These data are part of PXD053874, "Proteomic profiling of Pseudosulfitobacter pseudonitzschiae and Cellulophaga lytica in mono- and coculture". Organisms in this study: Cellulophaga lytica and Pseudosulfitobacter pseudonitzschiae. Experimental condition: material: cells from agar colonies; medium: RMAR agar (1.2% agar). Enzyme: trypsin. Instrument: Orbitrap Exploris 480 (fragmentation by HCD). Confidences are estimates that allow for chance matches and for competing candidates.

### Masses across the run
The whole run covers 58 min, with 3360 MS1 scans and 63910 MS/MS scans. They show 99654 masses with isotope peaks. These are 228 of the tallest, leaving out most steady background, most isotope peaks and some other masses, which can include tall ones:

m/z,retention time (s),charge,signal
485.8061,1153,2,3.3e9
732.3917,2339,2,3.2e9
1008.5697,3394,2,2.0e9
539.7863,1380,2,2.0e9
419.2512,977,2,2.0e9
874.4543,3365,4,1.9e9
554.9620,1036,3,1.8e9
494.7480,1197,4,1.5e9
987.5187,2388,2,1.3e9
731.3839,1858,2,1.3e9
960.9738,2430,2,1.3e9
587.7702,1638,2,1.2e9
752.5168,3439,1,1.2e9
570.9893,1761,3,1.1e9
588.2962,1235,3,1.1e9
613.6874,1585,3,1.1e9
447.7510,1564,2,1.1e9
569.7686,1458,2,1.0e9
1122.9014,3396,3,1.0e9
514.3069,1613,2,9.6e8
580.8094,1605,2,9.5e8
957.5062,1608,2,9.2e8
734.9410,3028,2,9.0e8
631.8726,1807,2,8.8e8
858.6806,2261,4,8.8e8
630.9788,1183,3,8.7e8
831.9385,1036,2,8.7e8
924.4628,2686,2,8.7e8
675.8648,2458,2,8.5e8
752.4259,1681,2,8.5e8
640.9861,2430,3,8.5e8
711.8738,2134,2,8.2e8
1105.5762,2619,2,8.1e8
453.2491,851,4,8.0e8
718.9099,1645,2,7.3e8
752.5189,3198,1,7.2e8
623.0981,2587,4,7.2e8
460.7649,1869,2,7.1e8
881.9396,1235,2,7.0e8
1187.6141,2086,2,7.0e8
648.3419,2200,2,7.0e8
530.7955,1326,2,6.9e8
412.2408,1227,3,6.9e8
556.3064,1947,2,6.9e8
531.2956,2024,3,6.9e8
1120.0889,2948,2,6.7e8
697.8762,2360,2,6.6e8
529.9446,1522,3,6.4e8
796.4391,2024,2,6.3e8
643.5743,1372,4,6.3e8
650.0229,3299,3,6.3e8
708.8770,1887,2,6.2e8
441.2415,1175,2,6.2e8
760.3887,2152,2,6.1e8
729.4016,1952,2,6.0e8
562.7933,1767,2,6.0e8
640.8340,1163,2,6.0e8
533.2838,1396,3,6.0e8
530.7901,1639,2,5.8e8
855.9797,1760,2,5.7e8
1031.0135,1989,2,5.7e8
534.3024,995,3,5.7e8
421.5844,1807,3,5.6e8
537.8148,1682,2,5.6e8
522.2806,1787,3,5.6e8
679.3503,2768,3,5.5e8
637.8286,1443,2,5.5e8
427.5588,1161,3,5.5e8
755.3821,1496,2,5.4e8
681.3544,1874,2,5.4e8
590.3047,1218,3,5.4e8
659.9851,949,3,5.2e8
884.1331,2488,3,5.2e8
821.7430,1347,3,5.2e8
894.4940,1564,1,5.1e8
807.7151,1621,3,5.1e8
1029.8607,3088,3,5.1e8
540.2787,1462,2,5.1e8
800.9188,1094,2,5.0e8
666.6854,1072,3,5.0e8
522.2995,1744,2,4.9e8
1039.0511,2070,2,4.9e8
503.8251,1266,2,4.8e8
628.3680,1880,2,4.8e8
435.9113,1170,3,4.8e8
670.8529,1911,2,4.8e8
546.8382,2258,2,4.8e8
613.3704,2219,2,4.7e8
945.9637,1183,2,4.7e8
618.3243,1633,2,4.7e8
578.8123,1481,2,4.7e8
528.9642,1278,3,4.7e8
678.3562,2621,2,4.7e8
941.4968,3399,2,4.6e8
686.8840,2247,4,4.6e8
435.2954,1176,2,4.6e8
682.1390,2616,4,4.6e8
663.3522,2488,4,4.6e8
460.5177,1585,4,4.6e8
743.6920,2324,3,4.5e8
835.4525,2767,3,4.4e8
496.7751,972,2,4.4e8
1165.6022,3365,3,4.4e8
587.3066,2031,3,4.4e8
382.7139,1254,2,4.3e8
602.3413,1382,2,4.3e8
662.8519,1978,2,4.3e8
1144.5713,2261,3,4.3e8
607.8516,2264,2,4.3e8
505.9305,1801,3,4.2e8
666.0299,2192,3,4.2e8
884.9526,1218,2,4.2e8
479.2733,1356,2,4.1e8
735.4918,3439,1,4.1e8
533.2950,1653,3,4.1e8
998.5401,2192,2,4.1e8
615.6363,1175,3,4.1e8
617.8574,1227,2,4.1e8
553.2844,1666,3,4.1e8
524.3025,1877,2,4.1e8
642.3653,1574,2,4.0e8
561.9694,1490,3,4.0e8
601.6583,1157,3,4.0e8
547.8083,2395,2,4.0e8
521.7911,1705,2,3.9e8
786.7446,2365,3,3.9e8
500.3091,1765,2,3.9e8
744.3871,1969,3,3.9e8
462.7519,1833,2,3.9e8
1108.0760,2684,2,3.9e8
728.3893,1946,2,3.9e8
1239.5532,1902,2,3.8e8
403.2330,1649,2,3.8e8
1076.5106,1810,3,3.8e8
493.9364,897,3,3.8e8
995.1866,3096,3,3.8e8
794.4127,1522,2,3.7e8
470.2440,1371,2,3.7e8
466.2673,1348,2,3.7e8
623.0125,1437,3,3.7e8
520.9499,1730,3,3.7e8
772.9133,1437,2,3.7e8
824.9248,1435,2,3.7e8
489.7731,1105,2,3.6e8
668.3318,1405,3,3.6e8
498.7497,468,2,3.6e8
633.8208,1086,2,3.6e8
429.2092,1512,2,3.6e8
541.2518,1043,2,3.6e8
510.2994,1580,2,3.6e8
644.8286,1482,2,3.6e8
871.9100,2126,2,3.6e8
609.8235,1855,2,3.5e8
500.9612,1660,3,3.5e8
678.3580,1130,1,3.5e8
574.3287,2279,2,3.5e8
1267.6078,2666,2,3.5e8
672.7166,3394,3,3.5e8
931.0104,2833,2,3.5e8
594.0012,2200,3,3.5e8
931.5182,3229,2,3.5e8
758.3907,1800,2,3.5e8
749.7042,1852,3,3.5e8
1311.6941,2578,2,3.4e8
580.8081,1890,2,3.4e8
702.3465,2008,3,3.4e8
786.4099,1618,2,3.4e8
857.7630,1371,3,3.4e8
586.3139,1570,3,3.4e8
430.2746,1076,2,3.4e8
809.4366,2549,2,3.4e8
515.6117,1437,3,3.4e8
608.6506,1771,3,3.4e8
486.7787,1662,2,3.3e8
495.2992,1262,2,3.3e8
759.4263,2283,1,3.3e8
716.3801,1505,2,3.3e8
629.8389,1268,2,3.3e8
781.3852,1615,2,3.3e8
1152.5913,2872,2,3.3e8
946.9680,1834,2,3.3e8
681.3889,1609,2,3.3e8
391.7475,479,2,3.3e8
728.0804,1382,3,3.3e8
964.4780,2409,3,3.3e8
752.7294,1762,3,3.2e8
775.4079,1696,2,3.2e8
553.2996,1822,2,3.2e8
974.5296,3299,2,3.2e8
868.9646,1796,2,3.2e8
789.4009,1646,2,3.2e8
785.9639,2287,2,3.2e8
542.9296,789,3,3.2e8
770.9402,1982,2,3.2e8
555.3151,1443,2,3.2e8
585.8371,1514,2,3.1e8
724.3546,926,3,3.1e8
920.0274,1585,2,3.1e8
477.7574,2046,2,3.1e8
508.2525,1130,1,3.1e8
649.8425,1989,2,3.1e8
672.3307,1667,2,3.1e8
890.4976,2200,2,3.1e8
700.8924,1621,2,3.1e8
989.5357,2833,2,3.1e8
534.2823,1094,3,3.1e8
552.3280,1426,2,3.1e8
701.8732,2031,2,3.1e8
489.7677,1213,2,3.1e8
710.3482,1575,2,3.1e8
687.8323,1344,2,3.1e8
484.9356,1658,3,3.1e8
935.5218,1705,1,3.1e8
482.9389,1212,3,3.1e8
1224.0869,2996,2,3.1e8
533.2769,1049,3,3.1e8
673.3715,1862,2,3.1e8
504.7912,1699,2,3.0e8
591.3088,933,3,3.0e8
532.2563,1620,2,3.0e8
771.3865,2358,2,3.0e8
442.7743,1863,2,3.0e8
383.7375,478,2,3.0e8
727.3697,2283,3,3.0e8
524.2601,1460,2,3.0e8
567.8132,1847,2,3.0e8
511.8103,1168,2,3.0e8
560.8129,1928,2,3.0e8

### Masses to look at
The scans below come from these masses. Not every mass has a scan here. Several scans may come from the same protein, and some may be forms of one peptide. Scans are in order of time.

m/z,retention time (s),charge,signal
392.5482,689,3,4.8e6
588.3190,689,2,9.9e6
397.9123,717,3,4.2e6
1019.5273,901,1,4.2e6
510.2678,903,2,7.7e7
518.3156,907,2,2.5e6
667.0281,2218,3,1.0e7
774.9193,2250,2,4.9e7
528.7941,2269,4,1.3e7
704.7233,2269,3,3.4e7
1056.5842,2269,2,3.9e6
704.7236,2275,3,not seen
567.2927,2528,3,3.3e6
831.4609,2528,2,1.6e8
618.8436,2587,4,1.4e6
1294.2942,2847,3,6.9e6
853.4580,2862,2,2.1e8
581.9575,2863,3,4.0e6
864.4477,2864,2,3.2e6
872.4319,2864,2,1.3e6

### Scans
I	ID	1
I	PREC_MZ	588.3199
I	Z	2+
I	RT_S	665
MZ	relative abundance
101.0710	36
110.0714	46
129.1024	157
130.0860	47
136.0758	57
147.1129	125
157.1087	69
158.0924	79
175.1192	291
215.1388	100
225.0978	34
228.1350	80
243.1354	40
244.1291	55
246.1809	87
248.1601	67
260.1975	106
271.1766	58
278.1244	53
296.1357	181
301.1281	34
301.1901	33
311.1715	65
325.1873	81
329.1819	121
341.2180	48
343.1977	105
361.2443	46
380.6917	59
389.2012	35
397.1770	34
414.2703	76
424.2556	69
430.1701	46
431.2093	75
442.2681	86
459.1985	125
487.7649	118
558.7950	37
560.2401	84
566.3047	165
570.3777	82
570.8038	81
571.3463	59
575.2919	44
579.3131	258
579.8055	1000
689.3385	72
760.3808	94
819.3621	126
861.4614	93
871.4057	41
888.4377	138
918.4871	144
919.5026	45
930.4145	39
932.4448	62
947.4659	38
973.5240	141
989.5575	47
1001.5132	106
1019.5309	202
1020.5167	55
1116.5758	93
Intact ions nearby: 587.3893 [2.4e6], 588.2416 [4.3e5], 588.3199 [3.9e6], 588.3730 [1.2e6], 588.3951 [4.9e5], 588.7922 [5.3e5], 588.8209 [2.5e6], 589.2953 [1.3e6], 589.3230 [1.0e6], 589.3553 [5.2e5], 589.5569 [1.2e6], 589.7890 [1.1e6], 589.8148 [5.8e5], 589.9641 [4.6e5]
Suggested sequence: RTGPYNAQIR
Reliability: 99%
Source protein: Large ribosomal subunit protein bL9 (rplI, F0RHN5)
Peak labels: 101.0710 immonium Q, 136.0758 immonium Y, 157.1087 y(1)-18, 158.0924 y(1)-17, 175.1192 y(1), 271.1766 y(2)-17, 380.6917 b(7)(2+), 575.2919 b(5), 579.3131 precursor-18(2+), 579.8055 precursor-17(2+), 689.3385 b(6), 760.3808 b(7), 861.4614 y(7), 871.4057 b(8)-17, 888.4377 b(8), 918.4871 y(8), 973.5240 a(9), 1001.5132 b(9), 1019.5309 y(9)

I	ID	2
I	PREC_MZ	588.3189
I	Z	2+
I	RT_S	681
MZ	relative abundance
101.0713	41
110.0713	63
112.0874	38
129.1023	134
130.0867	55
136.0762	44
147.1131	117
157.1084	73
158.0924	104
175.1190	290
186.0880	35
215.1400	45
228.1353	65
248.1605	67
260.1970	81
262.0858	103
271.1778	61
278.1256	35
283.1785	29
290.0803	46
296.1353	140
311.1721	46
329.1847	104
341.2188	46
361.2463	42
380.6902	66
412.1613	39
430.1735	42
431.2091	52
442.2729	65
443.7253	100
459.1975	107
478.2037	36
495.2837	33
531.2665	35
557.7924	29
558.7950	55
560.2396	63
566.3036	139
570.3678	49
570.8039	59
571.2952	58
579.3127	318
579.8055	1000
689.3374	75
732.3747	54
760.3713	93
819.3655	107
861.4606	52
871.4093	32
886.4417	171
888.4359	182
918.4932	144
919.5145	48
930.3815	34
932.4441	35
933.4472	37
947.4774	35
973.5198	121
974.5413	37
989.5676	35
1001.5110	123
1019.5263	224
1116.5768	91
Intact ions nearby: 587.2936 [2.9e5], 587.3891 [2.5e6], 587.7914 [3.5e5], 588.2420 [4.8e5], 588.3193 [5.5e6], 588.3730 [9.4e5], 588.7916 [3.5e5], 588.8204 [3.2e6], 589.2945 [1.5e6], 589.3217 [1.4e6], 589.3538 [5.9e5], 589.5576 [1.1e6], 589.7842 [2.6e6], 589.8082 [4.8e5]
The same precursor as scan 1 and at about the same time. Recurring here: that scan's b(7), b(7)(2+), b(8), b(9), y(1), y(7), y(8) and y(9).
Suggested sequence: RTGPYNAQIR
Reliability: 99%
Source protein: Large ribosomal subunit protein bL9 (rplI, F0RHN5)
Peak labels: 101.0713 immonium Q, 112.0874 immonium R-17, 136.0762 immonium Y, 157.1084 y(1)-18, 158.0924 y(1)-17, 175.1190 y(1), 186.0880 internal NA, 271.1778 y(2)-17, 380.6902 b(7)(2+), 579.3127 precursor-18(2+), 579.8055 precursor-17(2+), 689.3374 b(6), 732.3747 a(7), 760.3713 b(7), 861.4606 y(7), 871.4093 b(8)-17, 888.4359 b(8), 918.4932 y(8), 973.5198 a(9), 1001.5110 b(9), 1019.5263 y(9)

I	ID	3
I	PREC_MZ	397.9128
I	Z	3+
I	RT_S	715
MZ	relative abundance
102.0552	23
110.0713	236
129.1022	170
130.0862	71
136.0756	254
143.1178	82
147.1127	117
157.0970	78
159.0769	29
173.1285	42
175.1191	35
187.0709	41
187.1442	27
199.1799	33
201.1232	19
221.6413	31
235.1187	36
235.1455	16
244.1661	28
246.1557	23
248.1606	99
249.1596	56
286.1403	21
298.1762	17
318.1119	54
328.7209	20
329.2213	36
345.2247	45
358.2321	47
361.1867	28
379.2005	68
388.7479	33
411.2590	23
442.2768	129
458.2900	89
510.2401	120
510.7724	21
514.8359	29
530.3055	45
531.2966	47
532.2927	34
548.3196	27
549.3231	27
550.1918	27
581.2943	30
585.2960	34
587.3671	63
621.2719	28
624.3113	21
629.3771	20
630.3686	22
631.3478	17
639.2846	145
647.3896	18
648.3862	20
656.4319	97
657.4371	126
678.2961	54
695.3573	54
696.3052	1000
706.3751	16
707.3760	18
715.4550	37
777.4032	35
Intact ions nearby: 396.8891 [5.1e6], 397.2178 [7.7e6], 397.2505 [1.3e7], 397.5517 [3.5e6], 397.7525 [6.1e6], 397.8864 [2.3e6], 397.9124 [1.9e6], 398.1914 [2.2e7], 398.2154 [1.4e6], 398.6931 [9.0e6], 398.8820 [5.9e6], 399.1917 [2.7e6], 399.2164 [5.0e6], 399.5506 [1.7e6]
Suggested sequence: YISIKGGAVKR
Reliability: 55%
Runners-up: none of these (prob. 45%)
Source protein: Large ribosomal subunit protein bL9 (rplI, F0RHN5), if the peptide is right
Peak labels: 136.0756 immonium Y, 175.1191 y(1), 249.1596 a(2), 358.2321 y(7)(2+), 458.2900 y(9)(2+), 514.8359 y(10)(2+), 587.3671 y(6), 715.4550 y(7)
Likely also present: VGEMMTK, 2+, precursor 398.19. Ions: 147.1127 y(1), 157.0970 b(2), 248.1606 y(2), 286.1403 b(3), 379.2005 y(3), 510.2401 y(4), 639.2846 y(5), 696.3052 y(6)

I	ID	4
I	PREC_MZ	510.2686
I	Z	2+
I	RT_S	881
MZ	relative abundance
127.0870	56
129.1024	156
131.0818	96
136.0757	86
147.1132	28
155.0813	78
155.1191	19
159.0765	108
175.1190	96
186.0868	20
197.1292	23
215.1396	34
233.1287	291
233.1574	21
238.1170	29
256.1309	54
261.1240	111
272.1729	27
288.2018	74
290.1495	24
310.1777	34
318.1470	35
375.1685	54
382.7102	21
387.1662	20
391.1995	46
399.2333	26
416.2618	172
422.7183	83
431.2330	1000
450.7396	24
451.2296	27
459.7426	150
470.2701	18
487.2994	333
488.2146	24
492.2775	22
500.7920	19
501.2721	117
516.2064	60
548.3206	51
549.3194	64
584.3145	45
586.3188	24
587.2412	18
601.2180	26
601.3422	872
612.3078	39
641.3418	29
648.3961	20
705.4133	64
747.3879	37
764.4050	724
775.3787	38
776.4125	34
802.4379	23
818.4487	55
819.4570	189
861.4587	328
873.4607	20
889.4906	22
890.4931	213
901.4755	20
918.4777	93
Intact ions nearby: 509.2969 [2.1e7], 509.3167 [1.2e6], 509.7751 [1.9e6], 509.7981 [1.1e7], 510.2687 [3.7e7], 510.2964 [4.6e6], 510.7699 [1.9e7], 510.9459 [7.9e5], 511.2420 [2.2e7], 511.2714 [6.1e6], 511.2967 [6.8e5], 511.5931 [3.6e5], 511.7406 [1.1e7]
Compared with scan 2, this peptide measures about 156.10 Da lighter. The peaks in common include that scan's y(1), y(7) and y(8).
Suggested sequence: TGPYNAQIR
Reliability: 99%
Source protein: Large ribosomal subunit protein bL9 (rplI, F0RHN5)
Peak labels: 127.0870 internal GP-28, 131.0818 a(2), 136.0757 immonium Y, 155.0813 internal GP, 159.0765 b(2), 175.1190 y(1), 186.0868 internal NA, 233.1287 internal PY-28, 238.1170 b(3)-18, 256.1309 b(3), 261.1240 internal PY, 288.2018 y(2), 318.1470 internal GPY, 375.1685 internal PYN, 382.7102 y(6)(2+), 399.2333 y(3)-17, 416.2618 y(3), 422.7183 y(7)-17(2+), 431.2330 y(7)(2+), 451.2296 y(8)-17(2+), 459.7426 y(8)(2+), 470.2701 y(4)-17, 487.2994 y(4), 516.2064 b(5)-17, 584.3145 y(5)-17, 587.2412 b(6)-17, 601.3422 y(5), 764.4050 y(6), 861.4587 y(7), 918.4777 y(8)

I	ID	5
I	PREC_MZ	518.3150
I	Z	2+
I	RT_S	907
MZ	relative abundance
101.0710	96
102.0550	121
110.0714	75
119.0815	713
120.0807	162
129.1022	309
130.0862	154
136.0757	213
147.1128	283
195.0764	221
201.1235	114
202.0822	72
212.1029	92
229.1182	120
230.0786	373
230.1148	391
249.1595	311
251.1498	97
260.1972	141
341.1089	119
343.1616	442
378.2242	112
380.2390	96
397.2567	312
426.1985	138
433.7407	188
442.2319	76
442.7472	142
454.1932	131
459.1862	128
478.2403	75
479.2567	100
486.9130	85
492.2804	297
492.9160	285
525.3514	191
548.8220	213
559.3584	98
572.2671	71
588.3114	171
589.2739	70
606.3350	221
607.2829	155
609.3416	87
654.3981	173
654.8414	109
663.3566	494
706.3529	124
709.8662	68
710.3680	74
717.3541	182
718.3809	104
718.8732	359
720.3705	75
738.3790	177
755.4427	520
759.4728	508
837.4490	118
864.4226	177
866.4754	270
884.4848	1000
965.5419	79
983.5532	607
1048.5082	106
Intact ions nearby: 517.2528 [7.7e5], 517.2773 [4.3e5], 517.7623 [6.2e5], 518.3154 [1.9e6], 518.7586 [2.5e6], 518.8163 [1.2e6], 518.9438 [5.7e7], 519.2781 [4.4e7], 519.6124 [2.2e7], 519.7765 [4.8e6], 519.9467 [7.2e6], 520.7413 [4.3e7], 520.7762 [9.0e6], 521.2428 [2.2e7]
Suggested sequence: YISIKGGAVK
Reliability: 90%
Source protein: Large ribosomal subunit protein bL9 (rplI, F0RHN5)
Peak labels: 129.1022 y(1)-18, 130.0862 y(1)-17, 136.0757 immonium Y, 147.1128 y(1), 249.1595 a(2), 380.2390 y(8)(2+), 559.3584 y(6), 759.4728 y(8)
Likely also present: TQNDLVETEKHLK, 3+, precursor 518.94. Ions: 230.1148 b(2), 260.1972 y(2), 397.2567 y(3), 459.1862 b(4), 525.3514 y(4), 572.2671 b(5), 654.3981 y(5), 755.4427 y(6), 884.4848 y(7), 983.5532 y(8)

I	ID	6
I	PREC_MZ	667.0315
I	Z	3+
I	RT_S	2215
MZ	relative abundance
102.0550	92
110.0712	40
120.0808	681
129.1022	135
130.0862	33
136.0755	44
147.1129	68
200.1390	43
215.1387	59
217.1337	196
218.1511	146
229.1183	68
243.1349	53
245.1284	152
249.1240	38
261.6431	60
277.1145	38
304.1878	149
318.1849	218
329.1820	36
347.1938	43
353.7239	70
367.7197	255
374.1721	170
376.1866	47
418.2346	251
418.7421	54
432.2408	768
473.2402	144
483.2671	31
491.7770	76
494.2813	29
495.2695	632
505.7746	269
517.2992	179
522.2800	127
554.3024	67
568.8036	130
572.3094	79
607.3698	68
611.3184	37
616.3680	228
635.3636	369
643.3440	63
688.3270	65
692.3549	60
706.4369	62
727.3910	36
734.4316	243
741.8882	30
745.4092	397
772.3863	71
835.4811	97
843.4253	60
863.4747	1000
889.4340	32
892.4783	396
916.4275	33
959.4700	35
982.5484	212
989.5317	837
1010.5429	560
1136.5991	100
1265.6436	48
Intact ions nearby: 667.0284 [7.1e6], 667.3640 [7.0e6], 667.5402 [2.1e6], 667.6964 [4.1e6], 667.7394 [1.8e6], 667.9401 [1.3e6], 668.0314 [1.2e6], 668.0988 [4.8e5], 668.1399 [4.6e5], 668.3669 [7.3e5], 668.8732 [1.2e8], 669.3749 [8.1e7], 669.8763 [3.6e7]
Suggested sequence: HREVIVEFPFEVVAEAK
Reliability: 99%
Source protein: Large ribosomal subunit protein bL9 (rplI, F0RHN5)
Peak labels: 102.0550 immonium E, 110.0712 immonium H, 120.0808 immonium F, 129.1022 y(1)-18, 130.0862 y(1)-17, 147.1129 y(1), 200.1390 y(2)-18, 217.1337 internal FP-28, 218.1511 y(2), 229.1183 internal EV, 245.1284 internal FP, 261.6431 b(4)(2+), 318.1849 b(5)(2+), 329.1820 y(3)-18, 347.1938 y(3), 367.7197 b(6)(2+), 374.1721 internal EFP, 376.1866 internal VEF, 418.2346 y(4), 432.2408 b(7)(2+), 473.2402 internal VEFP, 494.2813 a(4), 495.2695 y(9)(2+), 505.7746 b(8)(2+), 517.2992 y(5), 522.2800 b(4), 554.3024 b(9)(2+), 568.8036 y(10)(2+), 572.3094 internal PFEVV, 607.3698 a(5), 616.3680 y(6), 635.3636 b(5), 643.3440 internal PFEVVA, 692.3549 b(11)(2+), 706.4369 a(6), 734.4316 b(6), 741.8882 b(12)(2+), 745.4092 y(7), 835.4811 a(7), 863.4747 b(7), 892.4783 y(8), 982.5484 a(8), 989.5317 y(9), 1010.5429 b(8), 1136.5991 y(10), 1265.6436 y(11)

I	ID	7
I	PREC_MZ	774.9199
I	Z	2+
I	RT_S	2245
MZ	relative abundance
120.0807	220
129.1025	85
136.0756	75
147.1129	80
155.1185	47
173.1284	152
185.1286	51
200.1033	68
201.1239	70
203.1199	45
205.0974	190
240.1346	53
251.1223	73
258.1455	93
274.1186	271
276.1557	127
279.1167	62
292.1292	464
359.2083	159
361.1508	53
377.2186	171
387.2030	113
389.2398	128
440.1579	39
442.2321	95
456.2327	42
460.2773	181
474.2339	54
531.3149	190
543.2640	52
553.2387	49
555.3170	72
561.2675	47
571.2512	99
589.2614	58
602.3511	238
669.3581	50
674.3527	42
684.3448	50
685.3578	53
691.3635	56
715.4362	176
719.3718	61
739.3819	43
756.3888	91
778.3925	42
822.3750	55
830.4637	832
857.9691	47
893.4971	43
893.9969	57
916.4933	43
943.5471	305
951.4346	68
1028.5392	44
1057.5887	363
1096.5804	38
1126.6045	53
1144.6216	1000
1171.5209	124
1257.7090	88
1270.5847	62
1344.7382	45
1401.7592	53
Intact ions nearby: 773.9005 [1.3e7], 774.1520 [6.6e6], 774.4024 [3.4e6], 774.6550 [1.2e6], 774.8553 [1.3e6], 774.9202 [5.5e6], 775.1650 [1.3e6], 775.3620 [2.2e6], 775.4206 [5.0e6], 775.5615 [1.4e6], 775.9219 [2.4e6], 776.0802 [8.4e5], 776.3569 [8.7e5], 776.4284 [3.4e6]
Suggested sequence: FGSISNIDLAAAIEK
Reliability: 99%
Source protein: Large ribosomal subunit protein bL9 (rplI, F0RHN5)
Peak labels: 120.0807 immonium F, 129.1025 y(1)-18, 147.1129 y(1), 173.1284 internal SI-28, 185.1286 internal LA, 201.1239 internal SI, 205.0974 b(2), 258.1455 y(2)-18, 274.1186 b(3)-18, 276.1557 y(2), 292.1292 b(3), 387.2030 b(4)-18, 389.2398 y(3), 460.2773 y(4), 474.2339 b(5)-18, 531.3149 y(5), 589.2614 b(6)-17, 602.3511 y(6), 715.4362 y(7), 719.3718 b(7), 830.4637 y(8), 943.5471 y(9), 1057.5887 y(10), 1126.6045 y(11)-18, 1144.6216 y(11), 1257.7090 y(12), 1344.7382 y(13), 1401.7592 y(14)

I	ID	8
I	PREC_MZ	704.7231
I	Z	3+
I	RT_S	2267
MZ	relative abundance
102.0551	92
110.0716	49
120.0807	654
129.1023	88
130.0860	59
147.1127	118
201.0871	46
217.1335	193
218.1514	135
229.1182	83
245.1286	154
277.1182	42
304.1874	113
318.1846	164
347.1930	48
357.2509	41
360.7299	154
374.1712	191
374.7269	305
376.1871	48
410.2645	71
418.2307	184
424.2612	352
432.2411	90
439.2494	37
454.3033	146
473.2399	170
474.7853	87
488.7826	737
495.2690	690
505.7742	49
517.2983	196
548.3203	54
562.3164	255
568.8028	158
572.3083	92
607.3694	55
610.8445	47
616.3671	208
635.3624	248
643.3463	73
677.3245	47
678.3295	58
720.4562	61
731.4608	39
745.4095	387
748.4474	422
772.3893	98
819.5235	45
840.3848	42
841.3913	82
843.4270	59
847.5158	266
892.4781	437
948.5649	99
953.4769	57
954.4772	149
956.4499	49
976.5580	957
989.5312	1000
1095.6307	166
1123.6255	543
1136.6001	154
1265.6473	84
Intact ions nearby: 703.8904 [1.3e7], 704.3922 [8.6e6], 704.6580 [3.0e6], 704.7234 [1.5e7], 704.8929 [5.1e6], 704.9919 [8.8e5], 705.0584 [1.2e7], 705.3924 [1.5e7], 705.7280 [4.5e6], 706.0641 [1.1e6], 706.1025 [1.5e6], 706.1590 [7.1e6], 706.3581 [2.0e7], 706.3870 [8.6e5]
Against scan 6, the neutral mass is about 113.07 Da heavier. Shared peaks include that scan's y(6), y(7), y(8), y(9), y(9)(2+), y(10), y(10)(2+) and y(11). Shifted by that mass, divided by the ion's charge: that scan's b(4) to 635.3624 (b(5) here), b(4)(2+) to 318.1846 (b(5)(2+) here), b(5) to 748.4474 (b(6) here), b(5)(2+) to 374.7269 (b(6)(2+) here), b(6) to 847.5158 (b(7) here).
Suggested sequence: LHREVIVEFPFEVVAEAK
Reliability: 99%
Source protein: Large ribosomal subunit protein bL9 (rplI, F0RHN5)
Peak labels: 102.0551 immonium E, 110.0716 immonium H, 120.0807 immonium F, 129.1023 y(1)-18, 130.0860 y(1)-17, 147.1127 y(1), 201.0871 internal AE, 217.1335 internal FP-28, 218.1514 y(2), 229.1182 internal EV, 245.1286 internal FP, 277.1182 internal EF, 318.1846 b(5)(2+), 347.1930 y(3), 374.1712 internal EFP, 374.7269 b(6)(2+), 376.1871 internal VEF, 418.2307 y(4), 424.2612 b(7)(2+), 473.2399 internal VEFP, 488.7826 b(8)(2+), 495.2690 y(9)(2+), 517.2983 y(5), 562.3164 b(9)(2+), 568.8028 y(10)(2+), 572.3083 internal PFEVV, 607.3694 a(5), 610.8445 b(10)(2+), 616.3671 y(6), 635.3624 b(5), 643.3463 internal PFEVVA, 720.4562 a(6), 745.4095 y(7), 748.4474 b(6), 819.5235 a(7), 847.5158 b(7), 892.4781 y(8), 948.5649 a(8), 976.5580 b(8), 989.5312 y(9), 1095.6307 a(9), 1123.6255 b(9), 1136.6001 y(10), 1265.6473 y(11)

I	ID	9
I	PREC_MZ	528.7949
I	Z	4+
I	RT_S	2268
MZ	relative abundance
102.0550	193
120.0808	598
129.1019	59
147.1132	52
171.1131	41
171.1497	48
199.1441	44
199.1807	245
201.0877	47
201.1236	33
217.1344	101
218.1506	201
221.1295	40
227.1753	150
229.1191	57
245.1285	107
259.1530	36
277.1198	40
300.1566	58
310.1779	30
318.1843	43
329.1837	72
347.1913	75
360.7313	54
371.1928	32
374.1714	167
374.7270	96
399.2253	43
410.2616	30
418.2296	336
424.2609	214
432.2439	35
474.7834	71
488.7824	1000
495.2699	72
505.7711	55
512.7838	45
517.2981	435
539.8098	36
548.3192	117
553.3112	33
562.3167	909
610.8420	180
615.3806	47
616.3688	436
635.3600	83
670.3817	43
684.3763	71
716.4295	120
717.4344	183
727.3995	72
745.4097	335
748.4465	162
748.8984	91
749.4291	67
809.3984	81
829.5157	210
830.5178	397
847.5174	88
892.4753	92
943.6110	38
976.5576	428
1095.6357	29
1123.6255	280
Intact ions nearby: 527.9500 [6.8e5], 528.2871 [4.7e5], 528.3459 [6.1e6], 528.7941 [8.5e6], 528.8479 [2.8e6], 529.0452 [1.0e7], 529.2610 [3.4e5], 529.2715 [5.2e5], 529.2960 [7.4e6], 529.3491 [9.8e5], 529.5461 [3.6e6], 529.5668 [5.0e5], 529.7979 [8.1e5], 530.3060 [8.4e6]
Same neutral mass as scan 8, in a different charge state and at about the same time. The peaks in common include that scan's y(2), y(3), y(4), y(5), y(6), y(7), y(8) and y(9)(2+).
Suggested sequence: LHREVIVEFPFEVVAEAK
Reliability: 99%
Source protein: Large ribosomal subunit protein bL9 (rplI, F0RHN5)
Peak labels: 102.0550 immonium E, 120.0808 immonium F, 129.1019 y(1)-18, 147.1132 y(1), 171.1131 internal VA, 171.1497 internal VV-28, 199.1441 internal VV, 201.0877 internal AE, 201.1236 y(2)-17, 217.1344 internal FP-28, 218.1506 y(2), 229.1191 internal EV, 245.1285 internal FP, 259.1530 y(5)(2+), 277.1198 internal EF, 300.1566 internal VAE, 318.1843 b(5)(2+), 329.1837 y(3)-18, 347.1913 y(3), 371.1928 internal VAEA, 374.1714 internal EFP, 374.7270 b(6)(2+), 399.2253 internal EVVA, 418.2296 y(4), 424.2609 b(7)(2+), 488.7824 b(8)(2+), 495.2699 y(9)(2+), 517.2981 y(5), 553.3112 b(9)-18(2+), 562.3167 b(9)(2+), 610.8420 b(10)(2+), 616.3688 y(6), 635.3600 b(5), 684.3763 b(11)(2+), 727.3995 y(7)-18, 745.4097 y(7), 748.4465 b(6), 748.8984 b(12)(2+), 847.5174 b(7), 892.4753 y(8), 976.5576 b(8), 1095.6357 a(9), 1123.6255 b(9)

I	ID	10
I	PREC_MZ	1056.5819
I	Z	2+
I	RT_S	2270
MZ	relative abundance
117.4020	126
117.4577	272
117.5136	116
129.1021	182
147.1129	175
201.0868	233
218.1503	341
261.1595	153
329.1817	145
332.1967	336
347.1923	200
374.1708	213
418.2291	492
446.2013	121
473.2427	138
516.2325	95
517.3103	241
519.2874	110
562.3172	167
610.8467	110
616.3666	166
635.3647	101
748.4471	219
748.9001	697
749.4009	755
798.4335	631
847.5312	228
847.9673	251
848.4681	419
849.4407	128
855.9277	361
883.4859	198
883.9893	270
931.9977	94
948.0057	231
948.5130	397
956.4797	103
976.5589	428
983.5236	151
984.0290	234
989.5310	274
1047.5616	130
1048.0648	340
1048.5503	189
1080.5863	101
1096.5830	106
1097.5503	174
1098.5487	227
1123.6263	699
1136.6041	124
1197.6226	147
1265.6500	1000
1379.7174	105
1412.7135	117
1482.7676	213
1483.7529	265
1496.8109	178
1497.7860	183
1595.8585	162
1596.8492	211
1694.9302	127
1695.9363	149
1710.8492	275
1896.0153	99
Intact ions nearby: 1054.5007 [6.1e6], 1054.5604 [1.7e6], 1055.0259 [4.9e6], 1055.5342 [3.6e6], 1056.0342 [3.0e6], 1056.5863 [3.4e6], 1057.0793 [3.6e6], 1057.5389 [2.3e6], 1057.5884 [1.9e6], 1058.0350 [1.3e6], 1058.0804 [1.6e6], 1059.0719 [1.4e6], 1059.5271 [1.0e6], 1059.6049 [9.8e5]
The same neutral mass as scan 9, at another charge and at about the same time. The peaks in common include that scan's b(9)(2+), b(10)(2+), b(12)(2+), y(1), y(2), y(3), y(4) and y(6).
Suggested sequence: LHREVIVEFPFEVVAEAK
Reliability: 99%
Source protein: Large ribosomal subunit protein bL9 (rplI, F0RHN5)
Peak labels: 129.1021 y(1)-18, 147.1129 y(1), 201.0868 internal AE, 218.1503 y(2), 329.1817 y(3)-18, 347.1923 y(3), 374.1708 internal EFP, 418.2291 y(4), 473.2427 internal VEFP, 562.3172 b(9)(2+), 610.8467 b(10)(2+), 616.3666 y(6), 635.3647 b(5), 748.4471 b(6), 748.9001 b(12)(2+), 749.4009 b(12)(2+) M+1, 798.4335 b(13)(2+), 847.9673 b(14)(2+), 848.4681 b(14)(2+) M+1, 883.4859 b(15)(2+), 883.9893 b(15)(2+) M+1, 948.0057 b(16)(2+), 948.5130 b(16)(2+) M+1, 976.5589 b(8), 983.5236 b(17)(2+), 984.0290 b(17)(2+) M+1, 989.5310 y(9), 1048.0648 precursor-17(2+), 1123.6263 b(9), 1136.6041 y(10), 1265.6500 y(11), 1595.8585 b(13), 1596.8492 b(13) M+1, 1694.9302 b(14), 1695.9363 b(14) M+1

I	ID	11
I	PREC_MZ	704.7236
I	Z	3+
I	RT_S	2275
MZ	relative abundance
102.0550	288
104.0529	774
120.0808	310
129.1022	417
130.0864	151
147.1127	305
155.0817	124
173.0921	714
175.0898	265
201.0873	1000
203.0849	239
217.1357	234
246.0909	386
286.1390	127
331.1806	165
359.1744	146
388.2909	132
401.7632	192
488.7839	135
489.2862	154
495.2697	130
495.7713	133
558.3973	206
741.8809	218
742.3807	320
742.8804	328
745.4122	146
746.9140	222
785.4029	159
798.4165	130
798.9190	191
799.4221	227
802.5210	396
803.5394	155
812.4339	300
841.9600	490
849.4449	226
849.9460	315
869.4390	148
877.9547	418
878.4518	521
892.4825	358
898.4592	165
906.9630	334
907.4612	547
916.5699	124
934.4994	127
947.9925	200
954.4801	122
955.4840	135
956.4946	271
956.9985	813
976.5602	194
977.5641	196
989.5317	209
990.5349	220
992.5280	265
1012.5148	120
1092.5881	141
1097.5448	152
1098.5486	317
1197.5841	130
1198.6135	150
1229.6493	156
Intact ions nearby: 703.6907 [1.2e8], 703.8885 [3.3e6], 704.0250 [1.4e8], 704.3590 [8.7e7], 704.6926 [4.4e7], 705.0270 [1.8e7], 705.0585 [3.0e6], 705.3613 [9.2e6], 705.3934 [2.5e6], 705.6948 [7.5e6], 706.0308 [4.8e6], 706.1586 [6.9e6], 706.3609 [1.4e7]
Same neutral mass as scan 10, at another charge and at about the same time. Shared peaks include that scan's b(8), y(1) and y(9).
Suggested sequence: LHREVIVEFPFEVVAEAK
Reliability: 90%
Source protein: Large ribosomal subunit protein bL9 (rplI, F0RHN5)
Peak labels: 102.0550 immonium E, 120.0808 immonium F, 129.1022 y(1)-18, 130.0864 y(1)-17, 147.1127 y(1), 488.7839 b(8)(2+), 489.2862 b(8)(2+) M+1, 495.2697 y(9)(2+), 495.7713 y(9)(2+) M+1, 745.4122 y(7), 892.4825 y(8), 976.5602 b(8), 977.5641 b(8) M+1, 989.5317 y(9), 990.5349 y(9) M+1
Likely also present: GGMIMMGKDFENPFGIKLK, 3+, precursor 705.03. Ions: 246.0909 b(3), 359.1744 b(4), 388.2909 y(3), 558.3973 y(5), 802.5210 y(7), 916.5699 y(8)

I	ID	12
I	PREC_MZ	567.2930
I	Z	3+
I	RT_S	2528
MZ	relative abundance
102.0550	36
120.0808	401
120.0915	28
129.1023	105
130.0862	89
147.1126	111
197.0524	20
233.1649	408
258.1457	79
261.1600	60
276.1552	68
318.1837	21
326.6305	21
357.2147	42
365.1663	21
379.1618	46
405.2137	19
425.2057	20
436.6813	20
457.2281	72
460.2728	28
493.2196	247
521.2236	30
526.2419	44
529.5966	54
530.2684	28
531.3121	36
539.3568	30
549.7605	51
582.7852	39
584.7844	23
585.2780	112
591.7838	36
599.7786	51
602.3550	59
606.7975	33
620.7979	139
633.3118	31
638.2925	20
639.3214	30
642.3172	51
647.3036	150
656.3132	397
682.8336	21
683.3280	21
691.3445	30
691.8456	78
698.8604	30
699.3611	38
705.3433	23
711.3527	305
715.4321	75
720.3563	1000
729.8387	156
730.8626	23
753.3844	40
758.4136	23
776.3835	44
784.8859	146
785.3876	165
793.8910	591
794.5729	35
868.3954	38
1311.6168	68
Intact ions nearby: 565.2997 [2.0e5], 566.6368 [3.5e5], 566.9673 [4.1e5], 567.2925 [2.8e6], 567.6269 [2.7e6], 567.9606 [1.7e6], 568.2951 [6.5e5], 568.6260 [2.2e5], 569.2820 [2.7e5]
Against scan 7, the neutral mass is about 151.03 Da heavier. Shared peaks include scan 7's y(1), y(2), y(4), y(5), y(6) and y(7).
Suggested sequence: LFGSISNIDLAAAIEK, carrying a calcium ion in place of two protons (+37.947 Da) at an undetermined site
Reliability: 90%
Source protein: Large ribosomal subunit protein bL9 (rplI, F0RHN5)
Peak labels: 102.0550 immonium E, 120.0808 immonium F, 129.1023 y(1)-18, 130.0862 y(1)-17, 147.1126 y(1), 233.1649 a(2), 258.1457 y(2)-18, 261.1600 b(2), 276.1552 y(2), 318.1837 b(3), 405.2137 b(4), 460.2728 y(4), 529.5966 y(15)(3+), 531.3121 y(5), 582.7852 y(11)-18(2+), 591.7838 y(11)(2+), 602.3550 y(6), 639.3214 y(12)-18(2+), 682.8336 y(13)-18(2+), 683.3280 y(13)-17(2+), 691.8456 y(13)(2+), 711.3527 y(14)-18(2+), 715.4321 y(7), 720.3563 y(14)(2+), 784.8859 y(15)-18(2+), 785.3876 y(15)-17(2+), 793.8910 y(15)(2+), 868.3954 y(8), 1311.6168 b(13)

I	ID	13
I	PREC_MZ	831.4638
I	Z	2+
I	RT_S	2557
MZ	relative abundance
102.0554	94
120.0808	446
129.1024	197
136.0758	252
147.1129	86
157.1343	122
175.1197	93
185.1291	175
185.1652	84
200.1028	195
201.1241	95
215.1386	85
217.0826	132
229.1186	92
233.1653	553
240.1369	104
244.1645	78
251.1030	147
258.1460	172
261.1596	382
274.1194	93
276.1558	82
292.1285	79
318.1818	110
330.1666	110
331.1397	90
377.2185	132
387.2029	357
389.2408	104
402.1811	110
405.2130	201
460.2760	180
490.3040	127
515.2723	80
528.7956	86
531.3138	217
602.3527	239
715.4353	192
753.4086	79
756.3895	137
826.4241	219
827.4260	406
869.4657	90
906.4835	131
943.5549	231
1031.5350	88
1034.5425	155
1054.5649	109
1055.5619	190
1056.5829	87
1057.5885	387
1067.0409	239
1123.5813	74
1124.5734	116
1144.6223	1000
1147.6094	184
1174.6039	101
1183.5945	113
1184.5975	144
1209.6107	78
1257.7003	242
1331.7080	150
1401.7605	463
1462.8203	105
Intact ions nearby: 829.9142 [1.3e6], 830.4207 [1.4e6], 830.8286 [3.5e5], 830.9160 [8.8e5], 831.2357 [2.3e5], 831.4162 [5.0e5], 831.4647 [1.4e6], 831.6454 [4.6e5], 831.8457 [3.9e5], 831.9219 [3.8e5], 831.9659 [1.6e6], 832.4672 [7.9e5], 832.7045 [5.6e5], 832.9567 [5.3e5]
Relative to scan 12, this peptide measures about 37.94 Da lighter. The peaks in common include scan 12's b(3), b(4), y(1), y(2), y(4), y(5), y(6) and y(7).
Suggested sequence: LFGSISNIDLAAAIEK
Reliability: 99%
Source protein: Large ribosomal subunit protein bL9 (rplI, F0RHN5)
Peak labels: 102.0554 immonium E, 120.0808 immonium F, 129.1024 y(1)-18, 147.1129 y(1), 157.1343 internal LA-28, 185.1291 internal LA, 201.1241 internal SI, 229.1186 internal ID, 233.1653 a(2), 258.1460 y(2)-18, 261.1596 b(2), 274.1194 internal FGS-18, 276.1558 y(2), 292.1285 internal FGS, 318.1818 b(3), 377.2185 a(4), 387.2029 b(4)-18, 389.2408 y(3), 405.2130 b(4), 460.2760 y(4), 531.3138 y(5), 602.3527 y(6), 715.4353 y(7), 943.5549 y(9), 1057.5885 y(10), 1144.6223 y(11), 1257.7003 y(12), 1401.7605 y(14)

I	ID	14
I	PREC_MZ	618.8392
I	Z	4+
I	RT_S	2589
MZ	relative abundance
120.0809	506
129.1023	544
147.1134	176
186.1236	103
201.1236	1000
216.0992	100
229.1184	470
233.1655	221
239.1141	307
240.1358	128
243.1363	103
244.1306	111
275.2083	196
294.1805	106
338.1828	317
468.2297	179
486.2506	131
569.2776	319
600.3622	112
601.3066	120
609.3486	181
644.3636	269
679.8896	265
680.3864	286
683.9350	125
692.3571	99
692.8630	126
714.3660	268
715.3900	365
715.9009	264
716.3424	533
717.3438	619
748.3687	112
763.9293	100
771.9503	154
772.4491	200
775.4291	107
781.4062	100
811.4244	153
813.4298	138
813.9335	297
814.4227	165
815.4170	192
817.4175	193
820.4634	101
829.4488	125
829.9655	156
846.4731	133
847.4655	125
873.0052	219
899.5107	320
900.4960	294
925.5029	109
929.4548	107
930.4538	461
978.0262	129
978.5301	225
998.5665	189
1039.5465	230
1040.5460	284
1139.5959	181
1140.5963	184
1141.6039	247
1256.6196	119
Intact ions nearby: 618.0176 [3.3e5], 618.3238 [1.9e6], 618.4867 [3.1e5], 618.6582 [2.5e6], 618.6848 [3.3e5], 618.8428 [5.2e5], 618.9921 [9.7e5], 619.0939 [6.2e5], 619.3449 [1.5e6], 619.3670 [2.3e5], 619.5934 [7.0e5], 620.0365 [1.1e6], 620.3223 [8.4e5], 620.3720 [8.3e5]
Suggested sequence: LFGSISN[Ammonia-loss]IDLAAAIEKAGQSIDKK
Reliability: 35%
Runners-up: none of these (prob. 65%)
Source protein: Large ribosomal subunit protein bL9 (rplI, F0RHN5), if the peptide is right
Peak labels: 120.0809 immonium F, 129.1023 y(1)-18, 147.1134 y(1), 233.1655 a(2), 275.2083 y(2), 644.3636 y(12)(2+), 679.8896 y(13)(2+), 680.3864 y(13)(2+) M+1, 715.3900 y(14)(2+), 771.9503 y(15)(2+), 772.4491 y(15)(2+) M+1, 775.4291 y(7), 813.9335 b(16)(2+), 815.4170 b(8), 820.4634 y(16)-18(2+), 829.4488 y(16)(2+), 846.4731 y(8), 925.5029 y(18)-18(2+), 930.4538 b(9), 978.0262 y(19)(2+), 978.5301 y(19)(2+) M+1

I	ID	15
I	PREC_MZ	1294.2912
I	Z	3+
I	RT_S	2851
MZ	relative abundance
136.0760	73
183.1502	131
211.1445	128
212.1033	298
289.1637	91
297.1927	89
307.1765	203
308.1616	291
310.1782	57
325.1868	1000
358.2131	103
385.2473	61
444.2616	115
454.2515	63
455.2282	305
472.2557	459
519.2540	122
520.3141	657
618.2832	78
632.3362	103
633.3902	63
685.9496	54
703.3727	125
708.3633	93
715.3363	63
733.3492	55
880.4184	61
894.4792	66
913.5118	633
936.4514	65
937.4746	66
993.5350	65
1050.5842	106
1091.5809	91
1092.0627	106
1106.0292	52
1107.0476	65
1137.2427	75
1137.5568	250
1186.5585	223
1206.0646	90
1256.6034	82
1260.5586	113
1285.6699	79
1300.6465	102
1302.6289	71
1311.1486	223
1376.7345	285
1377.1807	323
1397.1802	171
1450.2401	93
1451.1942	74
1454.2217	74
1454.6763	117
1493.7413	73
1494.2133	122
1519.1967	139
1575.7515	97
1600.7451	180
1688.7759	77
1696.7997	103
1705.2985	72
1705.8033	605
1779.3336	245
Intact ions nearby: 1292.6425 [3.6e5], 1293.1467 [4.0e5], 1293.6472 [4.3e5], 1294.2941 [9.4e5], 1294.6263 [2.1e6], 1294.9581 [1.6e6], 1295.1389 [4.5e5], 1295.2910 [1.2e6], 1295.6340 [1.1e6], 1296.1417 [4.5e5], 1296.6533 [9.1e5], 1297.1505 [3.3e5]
Suggested sequence: NPIFPIYEDGNPINDYFLAGSQDYSHPIALTENR
Reliability: 90%
Source protein: TonB-dependent receptor plug (Celly_1220, F0RG82)
Peak labels: 136.0760 immonium Y, 183.1502 internal PI-28, 211.1445 internal PI, 212.1033 b(2), 289.1637 y(2), 297.1927 a(3), 307.1765 b(3)-18, 308.1616 b(3)-17, 325.1868 b(3), 358.2131 internal PIF, 444.2616 a(4), 454.2515 b(4)-18, 455.2282 b(4)-17, 472.2557 b(4), 519.2540 y(4), 632.3362 y(5), 703.3727 y(6), 913.5118 y(8), 936.4514 y(17)(2+), 1050.5842 y(9), 1206.0646 y(21)(2+), 1300.6465 y(11), 1302.6289 y(23)-17(2+), 1311.1486 y(23)(2+), 1696.7997 y(30)-17(2+), 1705.2985 y(30)(2+)

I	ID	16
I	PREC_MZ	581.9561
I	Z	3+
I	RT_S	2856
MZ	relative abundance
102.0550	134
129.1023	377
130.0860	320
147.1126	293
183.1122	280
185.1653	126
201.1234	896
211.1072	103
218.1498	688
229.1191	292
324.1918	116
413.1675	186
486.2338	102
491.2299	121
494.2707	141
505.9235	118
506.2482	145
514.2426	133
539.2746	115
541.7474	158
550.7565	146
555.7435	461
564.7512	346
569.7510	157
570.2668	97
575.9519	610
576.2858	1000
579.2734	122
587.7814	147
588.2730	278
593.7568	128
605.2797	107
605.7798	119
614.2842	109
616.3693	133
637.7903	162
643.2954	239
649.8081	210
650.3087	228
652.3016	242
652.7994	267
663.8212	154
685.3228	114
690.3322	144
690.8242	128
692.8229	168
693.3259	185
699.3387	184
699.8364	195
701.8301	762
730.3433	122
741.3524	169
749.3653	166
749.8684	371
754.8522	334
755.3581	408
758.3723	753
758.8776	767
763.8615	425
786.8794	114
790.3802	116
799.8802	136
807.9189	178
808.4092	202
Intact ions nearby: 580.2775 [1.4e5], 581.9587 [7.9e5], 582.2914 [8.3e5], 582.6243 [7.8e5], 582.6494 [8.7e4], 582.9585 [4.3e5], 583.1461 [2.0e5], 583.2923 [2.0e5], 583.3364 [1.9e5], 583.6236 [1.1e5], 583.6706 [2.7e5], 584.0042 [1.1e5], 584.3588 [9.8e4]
Relative to scan 6, this peptide measures about 255.23 Da lighter. The peaks in common include scan 6's y(1), y(2) and y(6).
Suggested sequence: EVIVEFPFEVVAEAK and a calcium ion in place of two protons (+37.947 Da), position not fixed by the fragments
Reliability: 90%
Source protein: Large ribosomal subunit protein bL9 (rplI, F0RHN5)
Peak labels: 102.0550 a(1), 129.1023 y(1)-18, 130.0860 y(1)-17, 147.1126 y(1), 201.1234 a(2), 211.1072 b(2)-18, 218.1498 y(2), 229.1191 b(2), 324.1918 b(3)-18, 505.9235 y(13)(3+), 514.2426 y(9)(2+), 575.9519 precursor-18(3+), 576.2858 precursor-17(3+), 579.2734 y(10)-17(2+), 587.7814 y(10)(2+), 616.3693 y(6), 643.2954 y(11)-18(2+), 652.3016 y(11)(2+), 652.7994 y(11)(2+) M+1, 692.8229 y(12)-18(2+), 693.3259 y(12)-17(2+), 701.8301 y(12)(2+), 749.3653 y(13)-18(2+), 749.8684 y(13)-17(2+), 758.3723 y(13)(2+), 758.8776 y(13)(2+) M+1, 807.9189 y(14)(2+)

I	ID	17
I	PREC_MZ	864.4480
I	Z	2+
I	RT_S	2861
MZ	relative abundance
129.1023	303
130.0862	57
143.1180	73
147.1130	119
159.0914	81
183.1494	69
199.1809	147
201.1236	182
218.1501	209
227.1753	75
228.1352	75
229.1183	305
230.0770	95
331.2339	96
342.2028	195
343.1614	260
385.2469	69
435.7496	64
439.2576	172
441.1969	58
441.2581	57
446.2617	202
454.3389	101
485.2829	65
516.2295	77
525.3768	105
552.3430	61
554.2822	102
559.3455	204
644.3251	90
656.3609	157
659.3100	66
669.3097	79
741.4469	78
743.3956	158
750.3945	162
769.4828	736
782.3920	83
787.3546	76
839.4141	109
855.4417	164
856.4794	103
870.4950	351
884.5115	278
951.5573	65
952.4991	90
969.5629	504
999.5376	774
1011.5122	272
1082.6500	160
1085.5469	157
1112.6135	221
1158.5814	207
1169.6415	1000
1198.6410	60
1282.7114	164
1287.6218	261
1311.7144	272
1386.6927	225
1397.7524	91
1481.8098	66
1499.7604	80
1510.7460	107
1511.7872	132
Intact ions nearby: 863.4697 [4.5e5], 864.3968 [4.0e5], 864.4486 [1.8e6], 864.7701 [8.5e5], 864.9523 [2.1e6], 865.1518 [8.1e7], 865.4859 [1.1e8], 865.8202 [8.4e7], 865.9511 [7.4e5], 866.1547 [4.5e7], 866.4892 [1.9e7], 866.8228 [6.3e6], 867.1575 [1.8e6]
Relative to scan 16, the neutral mass is about 15.97 Da lighter. Shared peaks include scan 16's b(2), y(1) and y(2). Shifted by that mass, divided by the ion's charge: that scan's y(13)(2+) to 750.3945.
Suggested sequence: EVIVEFPFEVVAEAK, carrying a sodium ion in place of a proton (+21.982 Da) at an undetermined site
Reliability: 90%
Source protein: Large ribosomal subunit protein bL9 (rplI, F0RHN5)
Peak labels: 129.1023 y(1)-18, 130.0862 y(1)-17, 147.1130 y(1), 201.1236 a(2), 218.1501 y(2), 229.1183 b(2), 342.2028 b(3), 750.3945 y(13)(2+), 855.4417 precursor-18(2+), 1011.5122 y(9), 1158.5814 y(10), 1287.6218 y(11), 1386.6927 y(12), 1510.7460 b(13)

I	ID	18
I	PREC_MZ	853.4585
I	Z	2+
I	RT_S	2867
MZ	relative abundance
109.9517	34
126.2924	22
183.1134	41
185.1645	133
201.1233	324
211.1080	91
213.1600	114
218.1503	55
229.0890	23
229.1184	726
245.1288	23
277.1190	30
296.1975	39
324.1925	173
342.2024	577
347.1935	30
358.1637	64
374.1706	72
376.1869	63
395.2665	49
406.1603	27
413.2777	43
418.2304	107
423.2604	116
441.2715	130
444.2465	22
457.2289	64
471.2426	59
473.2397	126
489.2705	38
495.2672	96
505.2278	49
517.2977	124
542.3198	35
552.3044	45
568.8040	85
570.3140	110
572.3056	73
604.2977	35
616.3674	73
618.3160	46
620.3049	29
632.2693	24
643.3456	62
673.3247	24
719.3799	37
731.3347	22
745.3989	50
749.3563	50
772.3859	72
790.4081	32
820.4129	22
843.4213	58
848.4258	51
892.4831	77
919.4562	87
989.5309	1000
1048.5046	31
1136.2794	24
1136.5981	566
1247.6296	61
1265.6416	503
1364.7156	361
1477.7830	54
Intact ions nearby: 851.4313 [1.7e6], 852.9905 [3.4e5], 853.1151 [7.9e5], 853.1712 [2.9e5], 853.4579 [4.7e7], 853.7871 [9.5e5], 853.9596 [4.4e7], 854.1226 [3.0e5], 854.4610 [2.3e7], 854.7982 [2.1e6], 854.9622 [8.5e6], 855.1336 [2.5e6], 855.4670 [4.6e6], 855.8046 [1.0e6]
Against scan 17, this peptide measures about 21.98 Da lighter. Shared peaks include that scan's b(2), b(3) and y(2). Moved by the same mass: that scan's y(9) to 989.5309, y(10) to 1136.5981, y(11) to 1265.6416, y(12) to 1364.7156.
Suggested sequence: EVIVEFPFEVVAEAK
Reliability: 99%
Source protein: Large ribosomal subunit protein bL9 (rplI, F0RHN5)
Peak labels: 185.1645 internal VI-28, 201.1233 a(2), 211.1080 b(2)-18, 213.1600 internal VI, 218.1503 y(2), 229.1184 b(2), 245.1288 internal FP, 277.1190 internal EF, 324.1925 b(3)-18, 342.2024 b(3), 347.1935 y(3), 374.1706 internal EFP, 376.1869 internal VEF, 413.2777 a(4), 418.2304 y(4), 423.2604 b(4)-18, 441.2715 b(4), 473.2397 internal VEFP, 489.2705 internal IVEF, 495.2672 y(9)(2+), 517.2977 y(5), 542.3198 a(5), 552.3044 b(5)-18, 568.8040 y(10)(2+), 570.3140 b(5), 572.3056 internal PFEVV, 616.3674 y(6), 643.3456 internal PFEVVA, 892.4831 y(8), 989.5309 y(9), 1136.5981 y(10), 1247.6296 y(11)-18, 1265.6416 y(11), 1364.7156 y(12), 1477.7830 y(13)

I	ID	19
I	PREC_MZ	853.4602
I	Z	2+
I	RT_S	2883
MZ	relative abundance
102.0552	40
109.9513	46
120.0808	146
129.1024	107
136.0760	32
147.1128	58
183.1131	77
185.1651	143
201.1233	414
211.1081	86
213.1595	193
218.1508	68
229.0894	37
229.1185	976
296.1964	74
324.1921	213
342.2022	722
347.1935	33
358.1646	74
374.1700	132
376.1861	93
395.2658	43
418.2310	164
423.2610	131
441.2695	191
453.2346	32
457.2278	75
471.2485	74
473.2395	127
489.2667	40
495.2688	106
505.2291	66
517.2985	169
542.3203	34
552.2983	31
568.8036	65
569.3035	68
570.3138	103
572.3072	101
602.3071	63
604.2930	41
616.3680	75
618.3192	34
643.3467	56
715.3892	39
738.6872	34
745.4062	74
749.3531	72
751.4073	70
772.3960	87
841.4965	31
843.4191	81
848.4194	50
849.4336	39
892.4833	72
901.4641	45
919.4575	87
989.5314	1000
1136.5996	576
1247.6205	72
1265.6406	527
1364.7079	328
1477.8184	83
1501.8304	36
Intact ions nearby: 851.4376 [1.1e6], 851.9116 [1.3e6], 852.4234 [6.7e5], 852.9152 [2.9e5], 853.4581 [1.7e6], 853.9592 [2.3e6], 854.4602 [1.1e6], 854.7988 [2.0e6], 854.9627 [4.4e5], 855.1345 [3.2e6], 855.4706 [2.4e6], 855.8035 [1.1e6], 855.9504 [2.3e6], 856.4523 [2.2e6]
The same precursor as scan 18 and at about the same time. Recurring here: that scan's y(6), y(8), y(9), y(9)(2+), y(10), y(10)(2+), y(11) and y(12).
Suggested sequence: EVIVEFPFEVVAEAK
Reliability: 99%
Source protein: Large ribosomal subunit protein bL9 (rplI, F0RHN5)
Peak labels: 102.0552 a(1), 120.0808 immonium F, 129.1024 y(1)-18, 147.1128 y(1), 185.1651 internal VI-28, 201.1233 a(2), 211.1081 b(2)-18, 213.1595 internal VI, 218.1508 y(2), 229.1185 b(2), 324.1921 b(3)-18, 342.2022 b(3), 347.1935 y(3), 374.1700 internal EFP, 376.1861 internal VEF, 418.2310 y(4), 423.2610 b(4)-18, 441.2695 b(4), 473.2395 internal VEFP, 495.2688 y(9)(2+), 517.2985 y(5), 542.3203 a(5), 552.2983 b(5)-18, 568.8036 y(10)(2+), 569.3035 y(10)(2+) M+1, 570.3138 b(5), 572.3072 internal PFEVV, 616.3680 y(6), 643.3467 internal PFEVVA, 745.4062 y(7), 892.4833 y(8), 989.5314 y(9), 1136.5996 y(10), 1247.6205 y(11)-18, 1265.6406 y(11), 1364.7079 y(12)

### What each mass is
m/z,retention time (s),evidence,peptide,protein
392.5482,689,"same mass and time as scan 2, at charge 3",RTGPYNAQIR,rplI
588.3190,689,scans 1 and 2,RTGPYNAQIR,rplI
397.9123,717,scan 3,YISIKGGAVKR (uncertain),"rplI, if the peptide is right"
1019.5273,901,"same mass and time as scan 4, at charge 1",TGPYNAQIR,rplI
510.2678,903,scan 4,TGPYNAQIR,rplI
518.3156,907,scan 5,YISIKGGAVK,rplI
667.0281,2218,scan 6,HREVIVEFPFEVVAEAK,rplI
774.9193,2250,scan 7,FGSISNIDLAAAIEK,rplI
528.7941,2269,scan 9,LHREVIVEFPFEVVAEAK,rplI
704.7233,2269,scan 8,LHREVIVEFPFEVVAEAK,rplI
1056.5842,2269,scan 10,LHREVIVEFPFEVVAEAK,rplI
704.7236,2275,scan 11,LHREVIVEFPFEVVAEAK,rplI
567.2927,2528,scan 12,LFGSISNIDLAAAIEK with a calcium ion in place of two protons (+37.947 Da); the site is not settled,rplI
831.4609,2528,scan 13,LFGSISNIDLAAAIEK,rplI
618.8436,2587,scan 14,LFGSISN[Ammonia-loss]IDLAAAIEKAGQSIDKK (only a guess),"rplI, if the peptide is right"
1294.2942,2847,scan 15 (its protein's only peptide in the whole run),NPIFPIYEDGNPINDYFLAGSQDYSHPIALTENR,TonB-dependent receptor plug (F0RG82) (rests on one peptide)
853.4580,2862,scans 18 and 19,EVIVEFPFEVVAEAK,rplI
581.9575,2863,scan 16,EVIVEFPFEVVAEAK + a calcium ion in place of two protons (+37.947 Da) (site open),rplI
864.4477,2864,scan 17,EVIVEFPFEVVAEAK with a sodium ion in place of a proton (+21.982 Da) (unlocalised),rplI
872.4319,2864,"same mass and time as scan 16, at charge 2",EVIVEFPFEVVAEAK + a calcium ion in place of two protons (+37.947 Da) (site open),rplI

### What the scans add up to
- Scans 1, 2, 4, 5, 6, 7, 8, 9, 10, 11, 12, 13, 16, 17, 18 and 19: 8 peptides of Large ribosomal subunit protein bL9 (rplI, F0RHN5). These scans cover residues 89-104 and 113-150 of its 150 residues. Scans 3 and 14 may belong here too.